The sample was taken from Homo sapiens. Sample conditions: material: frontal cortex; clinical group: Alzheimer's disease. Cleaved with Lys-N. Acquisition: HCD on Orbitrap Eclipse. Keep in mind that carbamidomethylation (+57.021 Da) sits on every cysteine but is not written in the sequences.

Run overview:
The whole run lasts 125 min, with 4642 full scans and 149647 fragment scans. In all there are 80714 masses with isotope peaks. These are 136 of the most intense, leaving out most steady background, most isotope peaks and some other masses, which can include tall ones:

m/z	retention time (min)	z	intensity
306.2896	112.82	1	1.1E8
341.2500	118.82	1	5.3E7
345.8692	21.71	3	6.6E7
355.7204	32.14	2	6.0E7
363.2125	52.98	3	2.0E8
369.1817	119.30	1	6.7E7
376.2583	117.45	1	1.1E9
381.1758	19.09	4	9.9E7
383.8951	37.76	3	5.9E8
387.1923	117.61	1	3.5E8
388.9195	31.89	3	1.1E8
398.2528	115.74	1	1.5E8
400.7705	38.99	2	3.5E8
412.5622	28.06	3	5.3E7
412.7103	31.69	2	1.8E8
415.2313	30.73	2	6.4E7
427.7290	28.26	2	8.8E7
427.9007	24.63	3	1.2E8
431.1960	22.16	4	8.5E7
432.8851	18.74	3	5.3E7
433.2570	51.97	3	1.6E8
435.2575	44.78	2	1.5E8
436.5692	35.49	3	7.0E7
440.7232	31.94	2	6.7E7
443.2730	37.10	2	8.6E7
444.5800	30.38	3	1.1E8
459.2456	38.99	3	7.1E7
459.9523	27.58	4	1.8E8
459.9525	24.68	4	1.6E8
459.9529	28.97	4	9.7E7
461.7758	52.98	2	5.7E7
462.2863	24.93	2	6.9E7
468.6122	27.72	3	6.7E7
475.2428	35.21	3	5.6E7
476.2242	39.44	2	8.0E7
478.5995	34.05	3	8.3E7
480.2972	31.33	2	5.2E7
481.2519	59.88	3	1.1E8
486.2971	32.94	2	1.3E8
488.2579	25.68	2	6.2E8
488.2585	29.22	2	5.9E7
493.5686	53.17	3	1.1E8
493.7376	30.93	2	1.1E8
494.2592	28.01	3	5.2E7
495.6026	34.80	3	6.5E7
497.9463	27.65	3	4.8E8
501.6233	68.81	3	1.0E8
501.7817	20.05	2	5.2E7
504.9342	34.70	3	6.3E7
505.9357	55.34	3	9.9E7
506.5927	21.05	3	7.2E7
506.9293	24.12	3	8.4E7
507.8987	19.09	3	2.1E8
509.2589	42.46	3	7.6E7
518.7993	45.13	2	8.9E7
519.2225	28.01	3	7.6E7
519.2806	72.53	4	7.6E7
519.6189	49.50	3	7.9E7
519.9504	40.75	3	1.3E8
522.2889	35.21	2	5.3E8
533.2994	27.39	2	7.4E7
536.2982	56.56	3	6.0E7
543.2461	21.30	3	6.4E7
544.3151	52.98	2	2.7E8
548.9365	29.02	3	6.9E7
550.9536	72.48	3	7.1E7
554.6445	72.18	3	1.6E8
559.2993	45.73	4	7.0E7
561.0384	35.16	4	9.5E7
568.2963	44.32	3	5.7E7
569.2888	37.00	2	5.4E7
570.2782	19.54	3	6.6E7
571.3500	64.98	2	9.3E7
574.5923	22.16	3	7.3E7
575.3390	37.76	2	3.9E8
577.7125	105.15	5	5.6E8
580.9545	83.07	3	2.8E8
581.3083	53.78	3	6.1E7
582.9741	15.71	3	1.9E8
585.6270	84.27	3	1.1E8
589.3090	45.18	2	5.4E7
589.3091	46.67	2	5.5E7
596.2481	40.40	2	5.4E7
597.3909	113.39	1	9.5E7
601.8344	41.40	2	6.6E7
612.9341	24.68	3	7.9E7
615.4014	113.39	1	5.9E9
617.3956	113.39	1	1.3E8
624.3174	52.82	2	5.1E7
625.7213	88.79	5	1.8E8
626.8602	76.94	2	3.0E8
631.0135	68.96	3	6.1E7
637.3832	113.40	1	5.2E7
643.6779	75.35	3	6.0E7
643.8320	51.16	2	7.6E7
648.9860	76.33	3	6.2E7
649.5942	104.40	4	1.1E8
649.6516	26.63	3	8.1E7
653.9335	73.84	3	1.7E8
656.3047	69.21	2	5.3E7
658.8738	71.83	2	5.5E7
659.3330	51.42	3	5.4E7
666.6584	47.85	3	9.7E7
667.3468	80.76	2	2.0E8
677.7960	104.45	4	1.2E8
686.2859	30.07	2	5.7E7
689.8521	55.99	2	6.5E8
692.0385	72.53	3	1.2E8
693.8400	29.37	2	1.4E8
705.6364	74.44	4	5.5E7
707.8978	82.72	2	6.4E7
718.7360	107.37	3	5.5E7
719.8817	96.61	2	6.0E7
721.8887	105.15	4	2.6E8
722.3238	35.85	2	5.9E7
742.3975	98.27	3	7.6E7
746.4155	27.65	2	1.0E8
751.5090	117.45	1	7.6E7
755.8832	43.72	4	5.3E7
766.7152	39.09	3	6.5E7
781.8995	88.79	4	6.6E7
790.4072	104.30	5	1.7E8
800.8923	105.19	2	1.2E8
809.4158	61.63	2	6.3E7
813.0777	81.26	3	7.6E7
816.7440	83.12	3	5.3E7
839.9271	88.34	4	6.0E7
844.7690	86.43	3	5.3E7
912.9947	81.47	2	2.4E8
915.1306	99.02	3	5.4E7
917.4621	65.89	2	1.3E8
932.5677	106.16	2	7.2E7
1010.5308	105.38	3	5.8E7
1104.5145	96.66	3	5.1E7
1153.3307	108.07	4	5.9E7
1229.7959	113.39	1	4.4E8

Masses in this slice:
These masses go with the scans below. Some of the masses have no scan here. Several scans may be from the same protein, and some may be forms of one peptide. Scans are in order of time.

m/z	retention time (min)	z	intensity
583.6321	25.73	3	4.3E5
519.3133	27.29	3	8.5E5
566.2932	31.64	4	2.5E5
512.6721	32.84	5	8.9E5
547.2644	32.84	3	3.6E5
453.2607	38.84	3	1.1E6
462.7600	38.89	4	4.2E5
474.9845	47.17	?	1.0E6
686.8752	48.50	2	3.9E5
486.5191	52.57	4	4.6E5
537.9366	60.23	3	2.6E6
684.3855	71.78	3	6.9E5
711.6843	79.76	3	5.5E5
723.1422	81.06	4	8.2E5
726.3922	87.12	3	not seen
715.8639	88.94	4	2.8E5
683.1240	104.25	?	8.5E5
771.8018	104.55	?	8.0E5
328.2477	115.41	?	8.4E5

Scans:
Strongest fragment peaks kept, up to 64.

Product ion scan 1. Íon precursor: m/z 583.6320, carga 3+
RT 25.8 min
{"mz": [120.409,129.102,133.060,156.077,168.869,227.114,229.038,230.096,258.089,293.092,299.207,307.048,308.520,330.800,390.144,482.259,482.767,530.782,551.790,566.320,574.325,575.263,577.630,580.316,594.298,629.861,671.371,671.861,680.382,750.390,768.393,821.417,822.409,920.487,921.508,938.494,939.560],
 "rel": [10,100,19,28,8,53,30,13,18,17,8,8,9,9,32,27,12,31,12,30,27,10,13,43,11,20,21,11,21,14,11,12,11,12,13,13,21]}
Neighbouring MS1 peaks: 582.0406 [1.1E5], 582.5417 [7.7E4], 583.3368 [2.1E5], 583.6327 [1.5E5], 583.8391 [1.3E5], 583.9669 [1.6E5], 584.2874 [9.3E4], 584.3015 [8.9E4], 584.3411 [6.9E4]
Annotated peaks: 133.060 (y1), 293.092 (y2), 390.144 (y3), 482.259 (b8^2+), 530.782 (b9^2+), 580.316 (b10^2+), 629.861 (b11^2+), 680.382 (b12^2+), 671.371 (b12-H2O^2+), 671.861 (b12-NH3^2+), 577.630 (p-H2O^3+)
Matches:
1) KRELHGQNPVVTPCN | 99%
Source protein: Cleavage and polyadenylation specificity factor subunit 6 (CPSF6, Q16630)

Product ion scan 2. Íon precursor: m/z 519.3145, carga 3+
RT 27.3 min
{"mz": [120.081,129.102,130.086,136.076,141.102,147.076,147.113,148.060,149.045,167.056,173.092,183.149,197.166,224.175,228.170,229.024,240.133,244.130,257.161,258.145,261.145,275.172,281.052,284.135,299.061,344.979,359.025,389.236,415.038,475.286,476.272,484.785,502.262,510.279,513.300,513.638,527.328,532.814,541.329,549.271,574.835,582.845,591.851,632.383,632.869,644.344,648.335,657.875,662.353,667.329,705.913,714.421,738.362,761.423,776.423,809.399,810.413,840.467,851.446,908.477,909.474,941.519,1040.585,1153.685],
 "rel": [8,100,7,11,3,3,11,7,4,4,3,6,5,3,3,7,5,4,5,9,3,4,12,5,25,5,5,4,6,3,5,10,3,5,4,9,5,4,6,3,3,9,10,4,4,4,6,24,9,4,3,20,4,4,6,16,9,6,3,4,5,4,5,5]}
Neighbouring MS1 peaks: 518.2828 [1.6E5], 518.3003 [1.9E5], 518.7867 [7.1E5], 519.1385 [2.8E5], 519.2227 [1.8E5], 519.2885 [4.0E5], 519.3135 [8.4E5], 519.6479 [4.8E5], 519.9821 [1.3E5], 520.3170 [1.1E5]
Annotated peaks: 147.113 (y1), 275.172 (y2), 475.286 (y4), 657.875 (y11^2+), 714.421 (y12^2+), 484.785 (b8^2+), 541.329 (b9^2+), 591.851 (b10^2+), 129.102 (y1-H2O), 130.086 (y1-NH3), 257.161 (y2-H2O), 258.145 (y2-NH3), 705.913 (y12-NH3^2+), 224.175 (b2-H2O), 476.272 (b8-NH3^2+), 532.814 (b9-NH3^2+), 582.845 (b10-H2O^2+), 632.383 (b11-H2O^2+), 632.869 (b11-NH3^2+), 513.638 (p-NH3^3+)
Matches:
1) KLTQRQVNITVQK | 99%
Source protein: Very-long-chain (3R)-3-hydroxyacyl-CoA dehydratase 3 (HACD3, Q9P035)

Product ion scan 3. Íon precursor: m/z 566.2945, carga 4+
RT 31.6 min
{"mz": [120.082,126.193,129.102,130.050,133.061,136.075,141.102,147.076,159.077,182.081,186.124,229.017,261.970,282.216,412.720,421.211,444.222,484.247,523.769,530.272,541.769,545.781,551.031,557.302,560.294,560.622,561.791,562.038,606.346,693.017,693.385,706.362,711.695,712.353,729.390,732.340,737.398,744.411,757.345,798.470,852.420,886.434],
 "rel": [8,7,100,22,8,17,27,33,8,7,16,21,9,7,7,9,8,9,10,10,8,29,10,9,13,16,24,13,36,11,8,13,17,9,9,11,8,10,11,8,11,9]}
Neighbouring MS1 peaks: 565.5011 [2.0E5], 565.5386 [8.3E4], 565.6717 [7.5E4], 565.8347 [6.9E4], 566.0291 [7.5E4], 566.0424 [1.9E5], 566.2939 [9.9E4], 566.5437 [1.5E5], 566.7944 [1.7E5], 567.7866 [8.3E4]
Annotated peaks: no assignments
Matches: unidentified

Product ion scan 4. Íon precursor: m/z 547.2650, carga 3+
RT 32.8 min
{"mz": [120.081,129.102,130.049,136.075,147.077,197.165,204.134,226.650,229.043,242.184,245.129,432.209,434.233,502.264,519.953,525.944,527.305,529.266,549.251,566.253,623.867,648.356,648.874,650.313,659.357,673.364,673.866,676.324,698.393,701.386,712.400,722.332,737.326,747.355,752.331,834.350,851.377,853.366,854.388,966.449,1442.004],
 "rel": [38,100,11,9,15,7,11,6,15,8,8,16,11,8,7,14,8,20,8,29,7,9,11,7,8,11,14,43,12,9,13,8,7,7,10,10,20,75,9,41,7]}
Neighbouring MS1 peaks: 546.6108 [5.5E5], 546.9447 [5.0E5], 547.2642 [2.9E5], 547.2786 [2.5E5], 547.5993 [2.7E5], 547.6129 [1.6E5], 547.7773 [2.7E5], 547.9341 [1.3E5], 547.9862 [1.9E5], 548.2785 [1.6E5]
Annotated peaks: 204.134 (y2), 434.233 (y4), 549.251 (y5), 737.326 (y7), 851.377 (y8), 432.209 (b4), 529.266 (b5), 676.324 (b6), 834.350 (y8-NH3), 747.355 (y14-H2O^2+), 120.081 (imm. F)
Matches:
1) KESSPFINSTDTEKG | 99%
Source protein: Solute carrier family 12 member 5 (SLC12A5, Q9H2X9)

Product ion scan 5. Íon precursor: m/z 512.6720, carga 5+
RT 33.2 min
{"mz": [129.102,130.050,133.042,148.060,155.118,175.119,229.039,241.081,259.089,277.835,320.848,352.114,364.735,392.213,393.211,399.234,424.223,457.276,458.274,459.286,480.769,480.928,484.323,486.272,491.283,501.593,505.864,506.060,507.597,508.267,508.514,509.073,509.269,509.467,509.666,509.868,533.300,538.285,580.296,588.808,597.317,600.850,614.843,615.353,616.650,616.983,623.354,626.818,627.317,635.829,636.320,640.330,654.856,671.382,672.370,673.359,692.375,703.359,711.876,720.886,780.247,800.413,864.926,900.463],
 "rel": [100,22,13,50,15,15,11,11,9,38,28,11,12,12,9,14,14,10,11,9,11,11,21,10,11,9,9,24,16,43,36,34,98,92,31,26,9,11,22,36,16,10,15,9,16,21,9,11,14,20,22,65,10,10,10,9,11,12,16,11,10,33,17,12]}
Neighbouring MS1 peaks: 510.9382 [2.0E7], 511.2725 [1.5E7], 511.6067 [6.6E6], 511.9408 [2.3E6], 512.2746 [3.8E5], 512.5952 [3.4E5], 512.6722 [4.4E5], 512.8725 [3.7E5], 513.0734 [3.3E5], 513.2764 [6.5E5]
Annotated peaks: 175.119 (y1), 277.835 (y7^3+), 480.769 (y8^2+), 320.848 (y8^3+), 538.285 (y9^2+), 588.808 (y10^2+), 635.829 (b10^2+), 424.223 (b10^3+), 692.375 (b11^2+), 800.413 (b13^2+), 864.926 (b14^2+), 580.296 (y10-NH3^2+), 626.818 (b10-H2O^2+), 627.317 (b10-NH3^2+), 509.073 (p-H2O^5+), 509.269 (p-NH3^5+), 399.234 (internal REI), 509.467 (p-NH3^5+ iso1), 509.666 (p-NH3^5+ iso2), 509.868 (p-NH3^5+ iso3)
Matches:
1) KNEREREIQSITDESRGSIRR | 90%
Source protein: Solute carrier family 12 member 5 (SLC12A5, Q9H2X9)

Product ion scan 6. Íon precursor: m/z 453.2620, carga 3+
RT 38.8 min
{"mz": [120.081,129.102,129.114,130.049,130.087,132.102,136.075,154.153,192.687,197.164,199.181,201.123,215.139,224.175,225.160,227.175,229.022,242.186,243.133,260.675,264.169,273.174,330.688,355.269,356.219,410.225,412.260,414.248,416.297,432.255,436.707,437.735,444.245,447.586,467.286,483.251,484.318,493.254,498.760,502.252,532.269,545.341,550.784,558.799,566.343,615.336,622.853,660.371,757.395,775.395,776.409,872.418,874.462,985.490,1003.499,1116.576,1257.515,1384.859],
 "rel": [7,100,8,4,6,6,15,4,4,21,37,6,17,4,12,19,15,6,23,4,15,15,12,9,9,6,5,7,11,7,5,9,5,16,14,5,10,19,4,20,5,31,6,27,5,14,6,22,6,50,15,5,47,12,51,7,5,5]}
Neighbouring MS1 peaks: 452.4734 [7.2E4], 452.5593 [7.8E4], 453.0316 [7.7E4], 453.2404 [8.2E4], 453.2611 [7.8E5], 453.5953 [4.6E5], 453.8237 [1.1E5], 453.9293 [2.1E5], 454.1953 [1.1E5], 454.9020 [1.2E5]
Annotated peaks: 132.102 (y1), 416.297 (y3), 545.341 (y4), 273.174 (y4^2+), 660.371 (y5), 330.688 (y5^2+), 775.395 (y6), 874.462 (y7), 437.735 (y7^2+), 1003.499 (y8), 502.252 (y8^2+), 558.799 (y9^2+), 615.336 (y10^2+), 242.186 (b2), 355.269 (b3), 484.318 (b4), 264.169 (y4-H2O^2+), 985.490 (y8-H2O), 493.254 (y8-H2O^2+), 224.175 (b2-H2O), 225.160 (b2-NH3), 467.286 (b4-NH3), 447.586 (p-NH3^3+), 199.181 (internal LI-CO), 215.139 (internal IE-CO), 227.175 (internal LI), 243.133 (internal IE), 356.219 (internal LIE), 414.248 (internal ERK), 129.114 (imm. R)
Matches:
1) KLIEVDDERKL | 90%
Source protein: Small ribosomal subunit protein eS6 (RPS6, P62753)

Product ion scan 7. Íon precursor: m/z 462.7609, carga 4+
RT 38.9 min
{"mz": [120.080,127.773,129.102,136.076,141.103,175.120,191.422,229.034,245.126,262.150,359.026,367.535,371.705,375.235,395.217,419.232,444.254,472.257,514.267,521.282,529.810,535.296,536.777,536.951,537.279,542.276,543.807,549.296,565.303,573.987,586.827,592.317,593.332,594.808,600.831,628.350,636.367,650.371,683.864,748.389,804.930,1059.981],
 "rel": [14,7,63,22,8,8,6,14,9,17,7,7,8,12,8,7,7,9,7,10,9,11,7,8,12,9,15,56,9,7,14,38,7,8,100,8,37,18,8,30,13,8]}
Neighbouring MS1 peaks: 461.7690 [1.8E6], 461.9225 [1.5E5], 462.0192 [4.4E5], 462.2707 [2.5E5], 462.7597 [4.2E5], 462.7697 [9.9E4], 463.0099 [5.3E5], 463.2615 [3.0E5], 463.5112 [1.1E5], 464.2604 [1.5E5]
Annotated peaks: 175.120 (y1), 262.150 (y2), 375.235 (y3), 549.296 (y5), 573.987 (y15^3+), 543.807 (b9^2+), 600.831 (b10^2+), 650.371 (b11^2+), 245.126 (y2-NH3), 444.254 (y4-H2O), 535.296 (b9-NH3^2+), 592.317 (b10-NH3^2+), 120.080 (imm. F)
Matches:
1) KERAQRFGLNVSSISR | 90%
Source protein: SAP domain-containing ribonucleoprotein (SARNP, P82979)

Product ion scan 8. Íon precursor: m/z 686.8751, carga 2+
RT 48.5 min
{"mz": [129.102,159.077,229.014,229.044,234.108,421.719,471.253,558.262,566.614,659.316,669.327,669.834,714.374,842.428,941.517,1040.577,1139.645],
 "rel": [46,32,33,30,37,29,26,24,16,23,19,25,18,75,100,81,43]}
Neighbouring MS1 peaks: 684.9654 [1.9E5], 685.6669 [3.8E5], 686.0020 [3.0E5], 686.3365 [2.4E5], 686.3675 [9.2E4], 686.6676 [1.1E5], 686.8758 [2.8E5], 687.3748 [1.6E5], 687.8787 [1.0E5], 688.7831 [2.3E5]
Annotated peaks: 234.108 (y3), 842.428 (b9), 421.719 (b9^2+), 941.517 (b10), 471.253 (b10^2+), 1040.577 (b11), 1139.645 (b12), 159.077 (internal TG)
Matches:
1) KAIADTGANVVVTGG | 90%
Source protein: T-complex protein 1 subunit theta (CCT8, P50990)

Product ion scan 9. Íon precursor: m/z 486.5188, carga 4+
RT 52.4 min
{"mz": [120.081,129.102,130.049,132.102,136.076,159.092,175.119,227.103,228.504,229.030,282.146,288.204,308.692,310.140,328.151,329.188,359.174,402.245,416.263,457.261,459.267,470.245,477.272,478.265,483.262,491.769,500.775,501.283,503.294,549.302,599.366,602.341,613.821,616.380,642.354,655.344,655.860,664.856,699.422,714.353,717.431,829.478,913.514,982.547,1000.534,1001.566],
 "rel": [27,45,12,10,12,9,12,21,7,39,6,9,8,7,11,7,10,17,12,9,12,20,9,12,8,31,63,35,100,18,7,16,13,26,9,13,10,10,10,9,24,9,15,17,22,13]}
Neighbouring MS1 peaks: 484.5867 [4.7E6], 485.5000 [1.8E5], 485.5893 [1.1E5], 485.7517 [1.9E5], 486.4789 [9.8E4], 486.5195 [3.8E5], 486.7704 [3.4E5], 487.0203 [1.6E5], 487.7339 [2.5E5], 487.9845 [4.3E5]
Annotated peaks: 175.119 (y1), 288.204 (y2), 402.245 (y3), 503.294 (y4), 616.380 (y5), 308.692 (y5^2+), 717.431 (y6), 913.514 (b8), 457.261 (b8^2+), 1000.534 (b9), 500.775 (b9^2+), 549.302 (b10^2+), 613.821 (b11^2+), 699.422 (y6-H2O), 982.547 (b9-H2O), 491.769 (b9-H2O^2+), 655.344 (b12-H2O^2+), 227.103 (internal PE), 310.140 (internal PET-H2O), 328.151 (internal PET)
Matches:
1) KLRLESEGSPETLTNLR | 99%
Source protein: Very-long-chain (3R)-3-hydroxyacyl-CoA dehydratase 3 (HACD3, Q9P035)

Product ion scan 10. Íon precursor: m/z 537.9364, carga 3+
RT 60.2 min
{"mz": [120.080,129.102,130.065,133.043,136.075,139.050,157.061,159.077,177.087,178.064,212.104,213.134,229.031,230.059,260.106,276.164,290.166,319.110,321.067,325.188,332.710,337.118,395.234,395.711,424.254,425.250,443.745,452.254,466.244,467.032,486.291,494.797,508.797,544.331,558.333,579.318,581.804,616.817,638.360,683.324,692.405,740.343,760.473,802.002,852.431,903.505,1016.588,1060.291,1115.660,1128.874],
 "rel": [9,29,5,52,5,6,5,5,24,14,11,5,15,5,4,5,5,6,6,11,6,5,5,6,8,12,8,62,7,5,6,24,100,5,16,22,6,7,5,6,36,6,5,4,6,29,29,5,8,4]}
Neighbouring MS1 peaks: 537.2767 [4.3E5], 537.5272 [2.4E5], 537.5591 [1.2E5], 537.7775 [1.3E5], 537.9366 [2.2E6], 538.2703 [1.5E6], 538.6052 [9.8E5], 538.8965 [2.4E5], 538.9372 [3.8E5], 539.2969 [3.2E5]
Annotated peaks: 177.087 (y2), 337.118 (y3), 466.244 (b4), 290.166 (b5^2+), 692.405 (b6), 395.234 (b7^2+), 903.505 (b8), 452.254 (b8^2+), 1016.588 (b9), 508.797 (b9^2+), 1115.660 (b10), 558.333 (b10^2+), 159.077 (y2-H2O), 319.110 (y3-H2O), 443.745 (b8-NH3^2+), 212.104 (internal PN), 260.106 (internal VC), 321.067 (internal CC), 325.188 (internal LPN), 424.254 (internal PNLV), 133.043 (imm. C(cam))
Matches:
1) KAHEILPNLVCCSA | 99%
Source protein: T-complex protein 1 subunit theta (CCT8, P50990)

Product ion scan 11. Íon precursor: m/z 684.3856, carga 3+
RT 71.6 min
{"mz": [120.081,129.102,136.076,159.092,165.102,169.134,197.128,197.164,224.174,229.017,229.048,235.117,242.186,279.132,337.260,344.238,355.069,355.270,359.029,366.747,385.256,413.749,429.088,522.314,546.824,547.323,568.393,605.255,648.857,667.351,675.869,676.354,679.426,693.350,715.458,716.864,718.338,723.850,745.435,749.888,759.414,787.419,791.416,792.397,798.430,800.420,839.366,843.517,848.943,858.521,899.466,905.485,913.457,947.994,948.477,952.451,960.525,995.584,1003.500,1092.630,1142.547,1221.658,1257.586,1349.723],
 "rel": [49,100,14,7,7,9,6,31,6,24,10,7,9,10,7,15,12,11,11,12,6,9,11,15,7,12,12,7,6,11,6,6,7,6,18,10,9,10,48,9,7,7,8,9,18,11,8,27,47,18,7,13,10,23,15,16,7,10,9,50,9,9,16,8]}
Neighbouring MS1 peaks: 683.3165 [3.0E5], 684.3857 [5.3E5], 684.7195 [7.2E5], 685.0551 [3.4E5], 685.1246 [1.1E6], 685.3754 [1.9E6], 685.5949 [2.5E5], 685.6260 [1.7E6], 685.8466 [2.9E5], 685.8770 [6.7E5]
Annotated peaks: 745.435 (y6), 858.521 (y7), 995.584 (y8), 1092.630 (y9), 546.824 (y9^2+), 1221.658 (y10), 1349.723 (y11), 800.420 (y13^2+), 848.943 (y14^2+), 905.485 (y15^2+), 242.186 (b2), 355.270 (b3), 791.416 (y13-H2O^2+), 224.174 (b2-H2O), 337.260 (b3-H2O), 169.134 (b3-H2O^2+), 605.255 (internal PSYQE), 120.081 (imm. F), 136.076 (imm. Y)
Matches:
1) KILPSYQEPHLPRQVFV | 99%
Source protein: MAGUK p55 subfamily member 2 (MPP2, Q14168)
Further peaks fit a co-eluting peptide: KRALVFQPVAELKDQTDFEHRIP, 4+, precursor 685.12. Ions: 385.256 (y3), 522.314 (y4), 568.393 (b5), 715.458 (b6), 798.430 (y6), 843.517 (b7), 913.457 (y7), 1257.586 (y10)

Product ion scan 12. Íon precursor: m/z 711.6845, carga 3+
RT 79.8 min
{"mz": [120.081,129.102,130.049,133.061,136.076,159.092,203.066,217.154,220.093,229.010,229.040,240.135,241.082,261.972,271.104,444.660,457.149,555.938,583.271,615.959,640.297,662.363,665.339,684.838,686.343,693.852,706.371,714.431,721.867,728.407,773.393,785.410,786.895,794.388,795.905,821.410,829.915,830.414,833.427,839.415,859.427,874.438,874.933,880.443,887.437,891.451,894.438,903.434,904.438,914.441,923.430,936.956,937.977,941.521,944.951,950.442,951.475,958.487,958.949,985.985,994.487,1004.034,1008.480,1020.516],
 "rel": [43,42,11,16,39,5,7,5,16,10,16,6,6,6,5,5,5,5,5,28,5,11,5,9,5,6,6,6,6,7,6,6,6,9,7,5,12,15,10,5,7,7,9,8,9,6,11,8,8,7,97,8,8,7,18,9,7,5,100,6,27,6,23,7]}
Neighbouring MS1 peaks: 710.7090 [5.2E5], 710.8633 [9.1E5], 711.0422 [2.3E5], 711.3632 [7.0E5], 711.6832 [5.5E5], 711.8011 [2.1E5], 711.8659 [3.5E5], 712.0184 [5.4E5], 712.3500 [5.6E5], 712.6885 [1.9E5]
Annotated peaks: 217.154 (y2), 773.393 (y13^2+), 937.977 (y16^2+), 130.049 (b1), 923.430 (b15^2+), 958.949 (b16^2+), 1008.480 (b17^2+), 241.082 (b2-H2O), 457.149 (b4-H2O), 684.838 (b11-H2O^2+), 950.442 (b16-NH3^2+), 159.092 (imm. W)
Matches:
1) (ac)-SESELGRKWDRCLADAVV | 90%
Source protein: MICOS complex subunit MIC10 (MICOS10, Q5TGZ0)

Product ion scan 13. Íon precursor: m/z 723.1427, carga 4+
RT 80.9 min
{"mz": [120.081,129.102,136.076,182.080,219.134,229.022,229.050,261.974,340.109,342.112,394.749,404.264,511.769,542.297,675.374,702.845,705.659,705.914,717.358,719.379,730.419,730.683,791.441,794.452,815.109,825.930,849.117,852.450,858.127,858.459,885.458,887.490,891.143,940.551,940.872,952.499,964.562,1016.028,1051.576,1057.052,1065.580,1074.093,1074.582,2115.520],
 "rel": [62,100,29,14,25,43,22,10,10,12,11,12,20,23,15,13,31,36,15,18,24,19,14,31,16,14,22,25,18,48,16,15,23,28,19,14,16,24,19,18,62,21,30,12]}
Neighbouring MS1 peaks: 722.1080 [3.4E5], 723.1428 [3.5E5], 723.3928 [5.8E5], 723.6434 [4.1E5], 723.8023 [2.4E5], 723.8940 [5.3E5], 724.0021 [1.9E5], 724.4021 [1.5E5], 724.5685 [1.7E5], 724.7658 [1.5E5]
Annotated peaks: 219.134 (y2), 129.102 (b2^2+), 404.264 (b3), 675.374 (b6), 511.769 (b9^2+), 730.419 (b13^2+), 1016.028 (b19^2+), 1065.580 (b20^2+), 815.109 (b23^3+), 858.127 (b24^3+), 891.143 (b25^3+), 1057.052 (b20-NH3^2+), 120.081 (imm. F), 858.459 (b24^3+ iso1)
Matches:
1) KKFAEAFEAIPRALAENSGVKANEVIS | 90%
Source protein: T-complex protein 1 subunit theta (CCT8, P50990)

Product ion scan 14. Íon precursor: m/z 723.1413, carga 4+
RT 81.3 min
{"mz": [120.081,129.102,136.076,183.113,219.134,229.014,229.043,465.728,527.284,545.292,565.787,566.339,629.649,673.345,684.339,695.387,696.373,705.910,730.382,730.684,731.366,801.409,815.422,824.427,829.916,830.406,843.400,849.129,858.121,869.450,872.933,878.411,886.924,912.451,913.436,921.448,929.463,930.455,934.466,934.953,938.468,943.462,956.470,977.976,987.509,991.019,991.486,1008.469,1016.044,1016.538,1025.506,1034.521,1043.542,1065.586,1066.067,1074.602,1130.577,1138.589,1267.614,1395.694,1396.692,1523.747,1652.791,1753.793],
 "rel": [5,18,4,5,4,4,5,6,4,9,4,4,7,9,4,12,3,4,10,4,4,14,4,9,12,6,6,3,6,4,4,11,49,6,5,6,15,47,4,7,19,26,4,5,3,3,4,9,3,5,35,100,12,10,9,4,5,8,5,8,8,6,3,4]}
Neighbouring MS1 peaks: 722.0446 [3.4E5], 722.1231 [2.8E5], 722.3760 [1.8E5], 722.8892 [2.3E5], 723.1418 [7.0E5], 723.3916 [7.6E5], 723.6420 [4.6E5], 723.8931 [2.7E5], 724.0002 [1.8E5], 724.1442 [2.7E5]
The same precursor as scan 13 and at about the same time. Recurring here: that scan's b2^2+, b19^2+, b20^2+, b24^3+ and y2.
Annotated peaks: 219.134 (y2), 129.102 (b2^2+), 987.509 (b18^2+), 1016.044 (b19^2+), 1065.586 (b20^2+), 858.121 (b24^3+), 869.450 (y17-NH3^2+), 934.466 (b8-NH3), 120.081 (imm. F), 1016.538 (b19^2+ iso1)
Matches:
1) KKFAEAFEAIPRALAENSGVKANEVIS | 60%
Source protein: T-complex protein 1 subunit theta (CCT8, P50990), if the peptide is right

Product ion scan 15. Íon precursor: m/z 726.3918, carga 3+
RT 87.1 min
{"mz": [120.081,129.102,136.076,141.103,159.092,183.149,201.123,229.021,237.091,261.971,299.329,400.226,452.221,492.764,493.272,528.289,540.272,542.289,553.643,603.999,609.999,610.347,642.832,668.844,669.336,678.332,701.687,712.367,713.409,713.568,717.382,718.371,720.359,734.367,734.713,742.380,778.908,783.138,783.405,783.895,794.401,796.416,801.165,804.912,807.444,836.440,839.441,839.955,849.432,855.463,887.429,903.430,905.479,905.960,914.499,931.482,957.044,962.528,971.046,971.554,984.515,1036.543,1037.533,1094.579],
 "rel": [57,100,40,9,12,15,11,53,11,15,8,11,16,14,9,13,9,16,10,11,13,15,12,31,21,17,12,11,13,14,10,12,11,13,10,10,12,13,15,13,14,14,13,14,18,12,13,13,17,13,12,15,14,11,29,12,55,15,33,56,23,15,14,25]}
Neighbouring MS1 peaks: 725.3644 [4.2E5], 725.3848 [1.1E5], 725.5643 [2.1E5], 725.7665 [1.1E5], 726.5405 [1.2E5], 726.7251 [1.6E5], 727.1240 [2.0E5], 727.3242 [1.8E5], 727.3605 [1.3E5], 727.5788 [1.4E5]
Annotated peaks: 237.091 (y2), 807.444 (y7), 1094.579 (y10), 855.463 (b7), 984.515 (b8), 492.764 (b8^2+), 542.289 (b9^2+), 914.499 (b16^2+), 971.046 (b17^2+), 1036.543 (b18^2+), 905.479 (b16-H2O^2+), 962.528 (b17-NH3^2+), 971.554 (b17^2+ iso1)
Matches:
1) KNLRDIDEVSSLLRTSIMS | 90%
Source protein: T-complex protein 1 subunit theta (CCT8, P50990)

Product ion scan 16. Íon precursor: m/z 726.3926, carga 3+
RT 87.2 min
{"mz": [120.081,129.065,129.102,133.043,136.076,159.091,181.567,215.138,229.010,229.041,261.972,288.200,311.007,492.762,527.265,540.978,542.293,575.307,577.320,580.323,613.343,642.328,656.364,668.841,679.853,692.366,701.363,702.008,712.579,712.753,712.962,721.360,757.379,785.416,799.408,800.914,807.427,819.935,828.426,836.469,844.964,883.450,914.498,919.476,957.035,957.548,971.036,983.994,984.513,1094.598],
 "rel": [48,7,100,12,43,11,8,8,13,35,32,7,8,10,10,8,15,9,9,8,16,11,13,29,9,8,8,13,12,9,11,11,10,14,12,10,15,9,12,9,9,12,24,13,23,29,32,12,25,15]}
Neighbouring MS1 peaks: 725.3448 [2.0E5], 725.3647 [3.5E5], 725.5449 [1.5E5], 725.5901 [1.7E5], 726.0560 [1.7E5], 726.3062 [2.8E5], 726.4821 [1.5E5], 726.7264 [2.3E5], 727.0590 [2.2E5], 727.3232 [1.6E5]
Same precursor as scan 15 and at about the same time. The peaks in common include that scan's b8, b8^2+, b9^2+, b16^2+, b17^2+, y7 and y10.
Annotated peaks: 807.427 (y7), 1094.598 (y10), 984.513 (b8), 492.762 (b8^2+), 542.293 (b9^2+), 914.498 (b16^2+), 971.036 (b17^2+)
Matches:
1) KNLRDIDEVSSLLRTSIMS | 90%
Source protein: T-complex protein 1 subunit theta (CCT8, P50990)

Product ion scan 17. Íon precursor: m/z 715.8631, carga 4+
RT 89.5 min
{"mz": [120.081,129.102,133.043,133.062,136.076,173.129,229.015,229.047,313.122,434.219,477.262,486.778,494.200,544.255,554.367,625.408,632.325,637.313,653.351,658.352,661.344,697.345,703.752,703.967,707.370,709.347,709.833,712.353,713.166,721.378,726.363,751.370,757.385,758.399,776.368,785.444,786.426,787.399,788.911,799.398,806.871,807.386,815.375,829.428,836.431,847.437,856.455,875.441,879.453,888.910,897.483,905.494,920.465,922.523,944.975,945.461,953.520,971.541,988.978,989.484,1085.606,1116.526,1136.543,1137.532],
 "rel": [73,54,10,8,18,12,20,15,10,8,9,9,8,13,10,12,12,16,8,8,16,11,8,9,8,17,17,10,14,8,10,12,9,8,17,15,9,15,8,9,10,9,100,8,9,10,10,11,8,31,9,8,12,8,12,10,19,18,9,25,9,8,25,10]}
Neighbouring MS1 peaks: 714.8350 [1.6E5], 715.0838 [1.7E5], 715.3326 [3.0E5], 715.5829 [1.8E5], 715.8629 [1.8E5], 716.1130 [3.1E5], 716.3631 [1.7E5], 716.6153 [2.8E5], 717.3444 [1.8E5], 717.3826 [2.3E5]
Annotated peaks: 434.219 (y3), 661.344 (y5), 776.368 (y6), 875.441 (y7), 989.484 (y8), 1136.543 (y9), 637.313 (y10^2+), 709.347 (y12^2+), 815.375 (y14^2+), 888.910 (y15^2+), 945.461 (y16^2+), 988.978 (y17^2+), 554.367 (b5), 625.408 (b6), 785.444 (b7), 971.541 (b9), 806.871 (y14-NH3^2+), 953.520 (b9-H2O), 477.262 (b9-H2O^2+), 757.385 (b14-NH3^2+), 494.200 (internal PDSGH), 120.081 (imm. F), 133.043 (imm. C(cam))
Matches:
1) KLIAQACVSIFPDSGHFNVDNIRVC | 99%
Source protein: T-complex protein 1 subunit theta (CCT8, P50990)

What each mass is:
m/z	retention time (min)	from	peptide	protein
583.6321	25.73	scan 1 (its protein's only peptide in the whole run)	KRELHGQNPVVTPCN	CPSF6 (rests on one peptide)
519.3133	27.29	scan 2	KLTQRQVNITVQK	HACD3
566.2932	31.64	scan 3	no label	-
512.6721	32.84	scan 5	KNEREREIQSITDESRGSIRR	SLC12A5
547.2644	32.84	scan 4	KESSPFINSTDTEKG	SLC12A5
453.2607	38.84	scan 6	KLIEVDDERKL	RPS6
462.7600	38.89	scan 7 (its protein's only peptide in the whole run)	KERAQRFGLNVSSISR	SARNP (rests on one peptide)
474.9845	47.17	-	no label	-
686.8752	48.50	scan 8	KAIADTGANVVVTGG	CCT8
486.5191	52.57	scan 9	KLRLESEGSPETLTNLR	HACD3
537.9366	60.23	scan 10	KAHEILPNLVCCSA	CCT8
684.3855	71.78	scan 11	KILPSYQEPHLPRQVFV	MPP2
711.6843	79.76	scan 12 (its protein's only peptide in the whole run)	(ac)-SESELGRKWDRCLADAVV	MICOS10 (rests on one peptide)
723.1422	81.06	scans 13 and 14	KKFAEAFEAIPRALAENSGVKANEVIS	CCT8
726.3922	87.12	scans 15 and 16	KNLRDIDEVSSLLRTSIMS	CCT8
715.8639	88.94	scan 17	KLIAQACVSIFPDSGHFNVDNIRVC	CCT8
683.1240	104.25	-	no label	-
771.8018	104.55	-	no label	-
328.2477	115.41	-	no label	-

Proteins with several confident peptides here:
- Scans 2 and 9: 2 peptides of Very-long-chain (3R)-3-hydroxyacyl-CoA dehydratase 3 (HACD3, Q9P035). These scans cover residues 72-84 and 130-146 of its 362 residues.
- Scans 4 and 5: 2 peptides of Solute carrier family 12 member 5 (SLC12A5, Q9H2X9). These scans cover residues 46-60 and 946-966 of its 1139 residues.
- Scans 8, 10, 13, 15, 16 and 17: 5 peptides of T-complex protein 1 subunit theta (CCT8, P50990). These scans cover residues 138-170, 181-205, 281-295 and 439-465 of its 548 residues. Scan 14 may belong here too.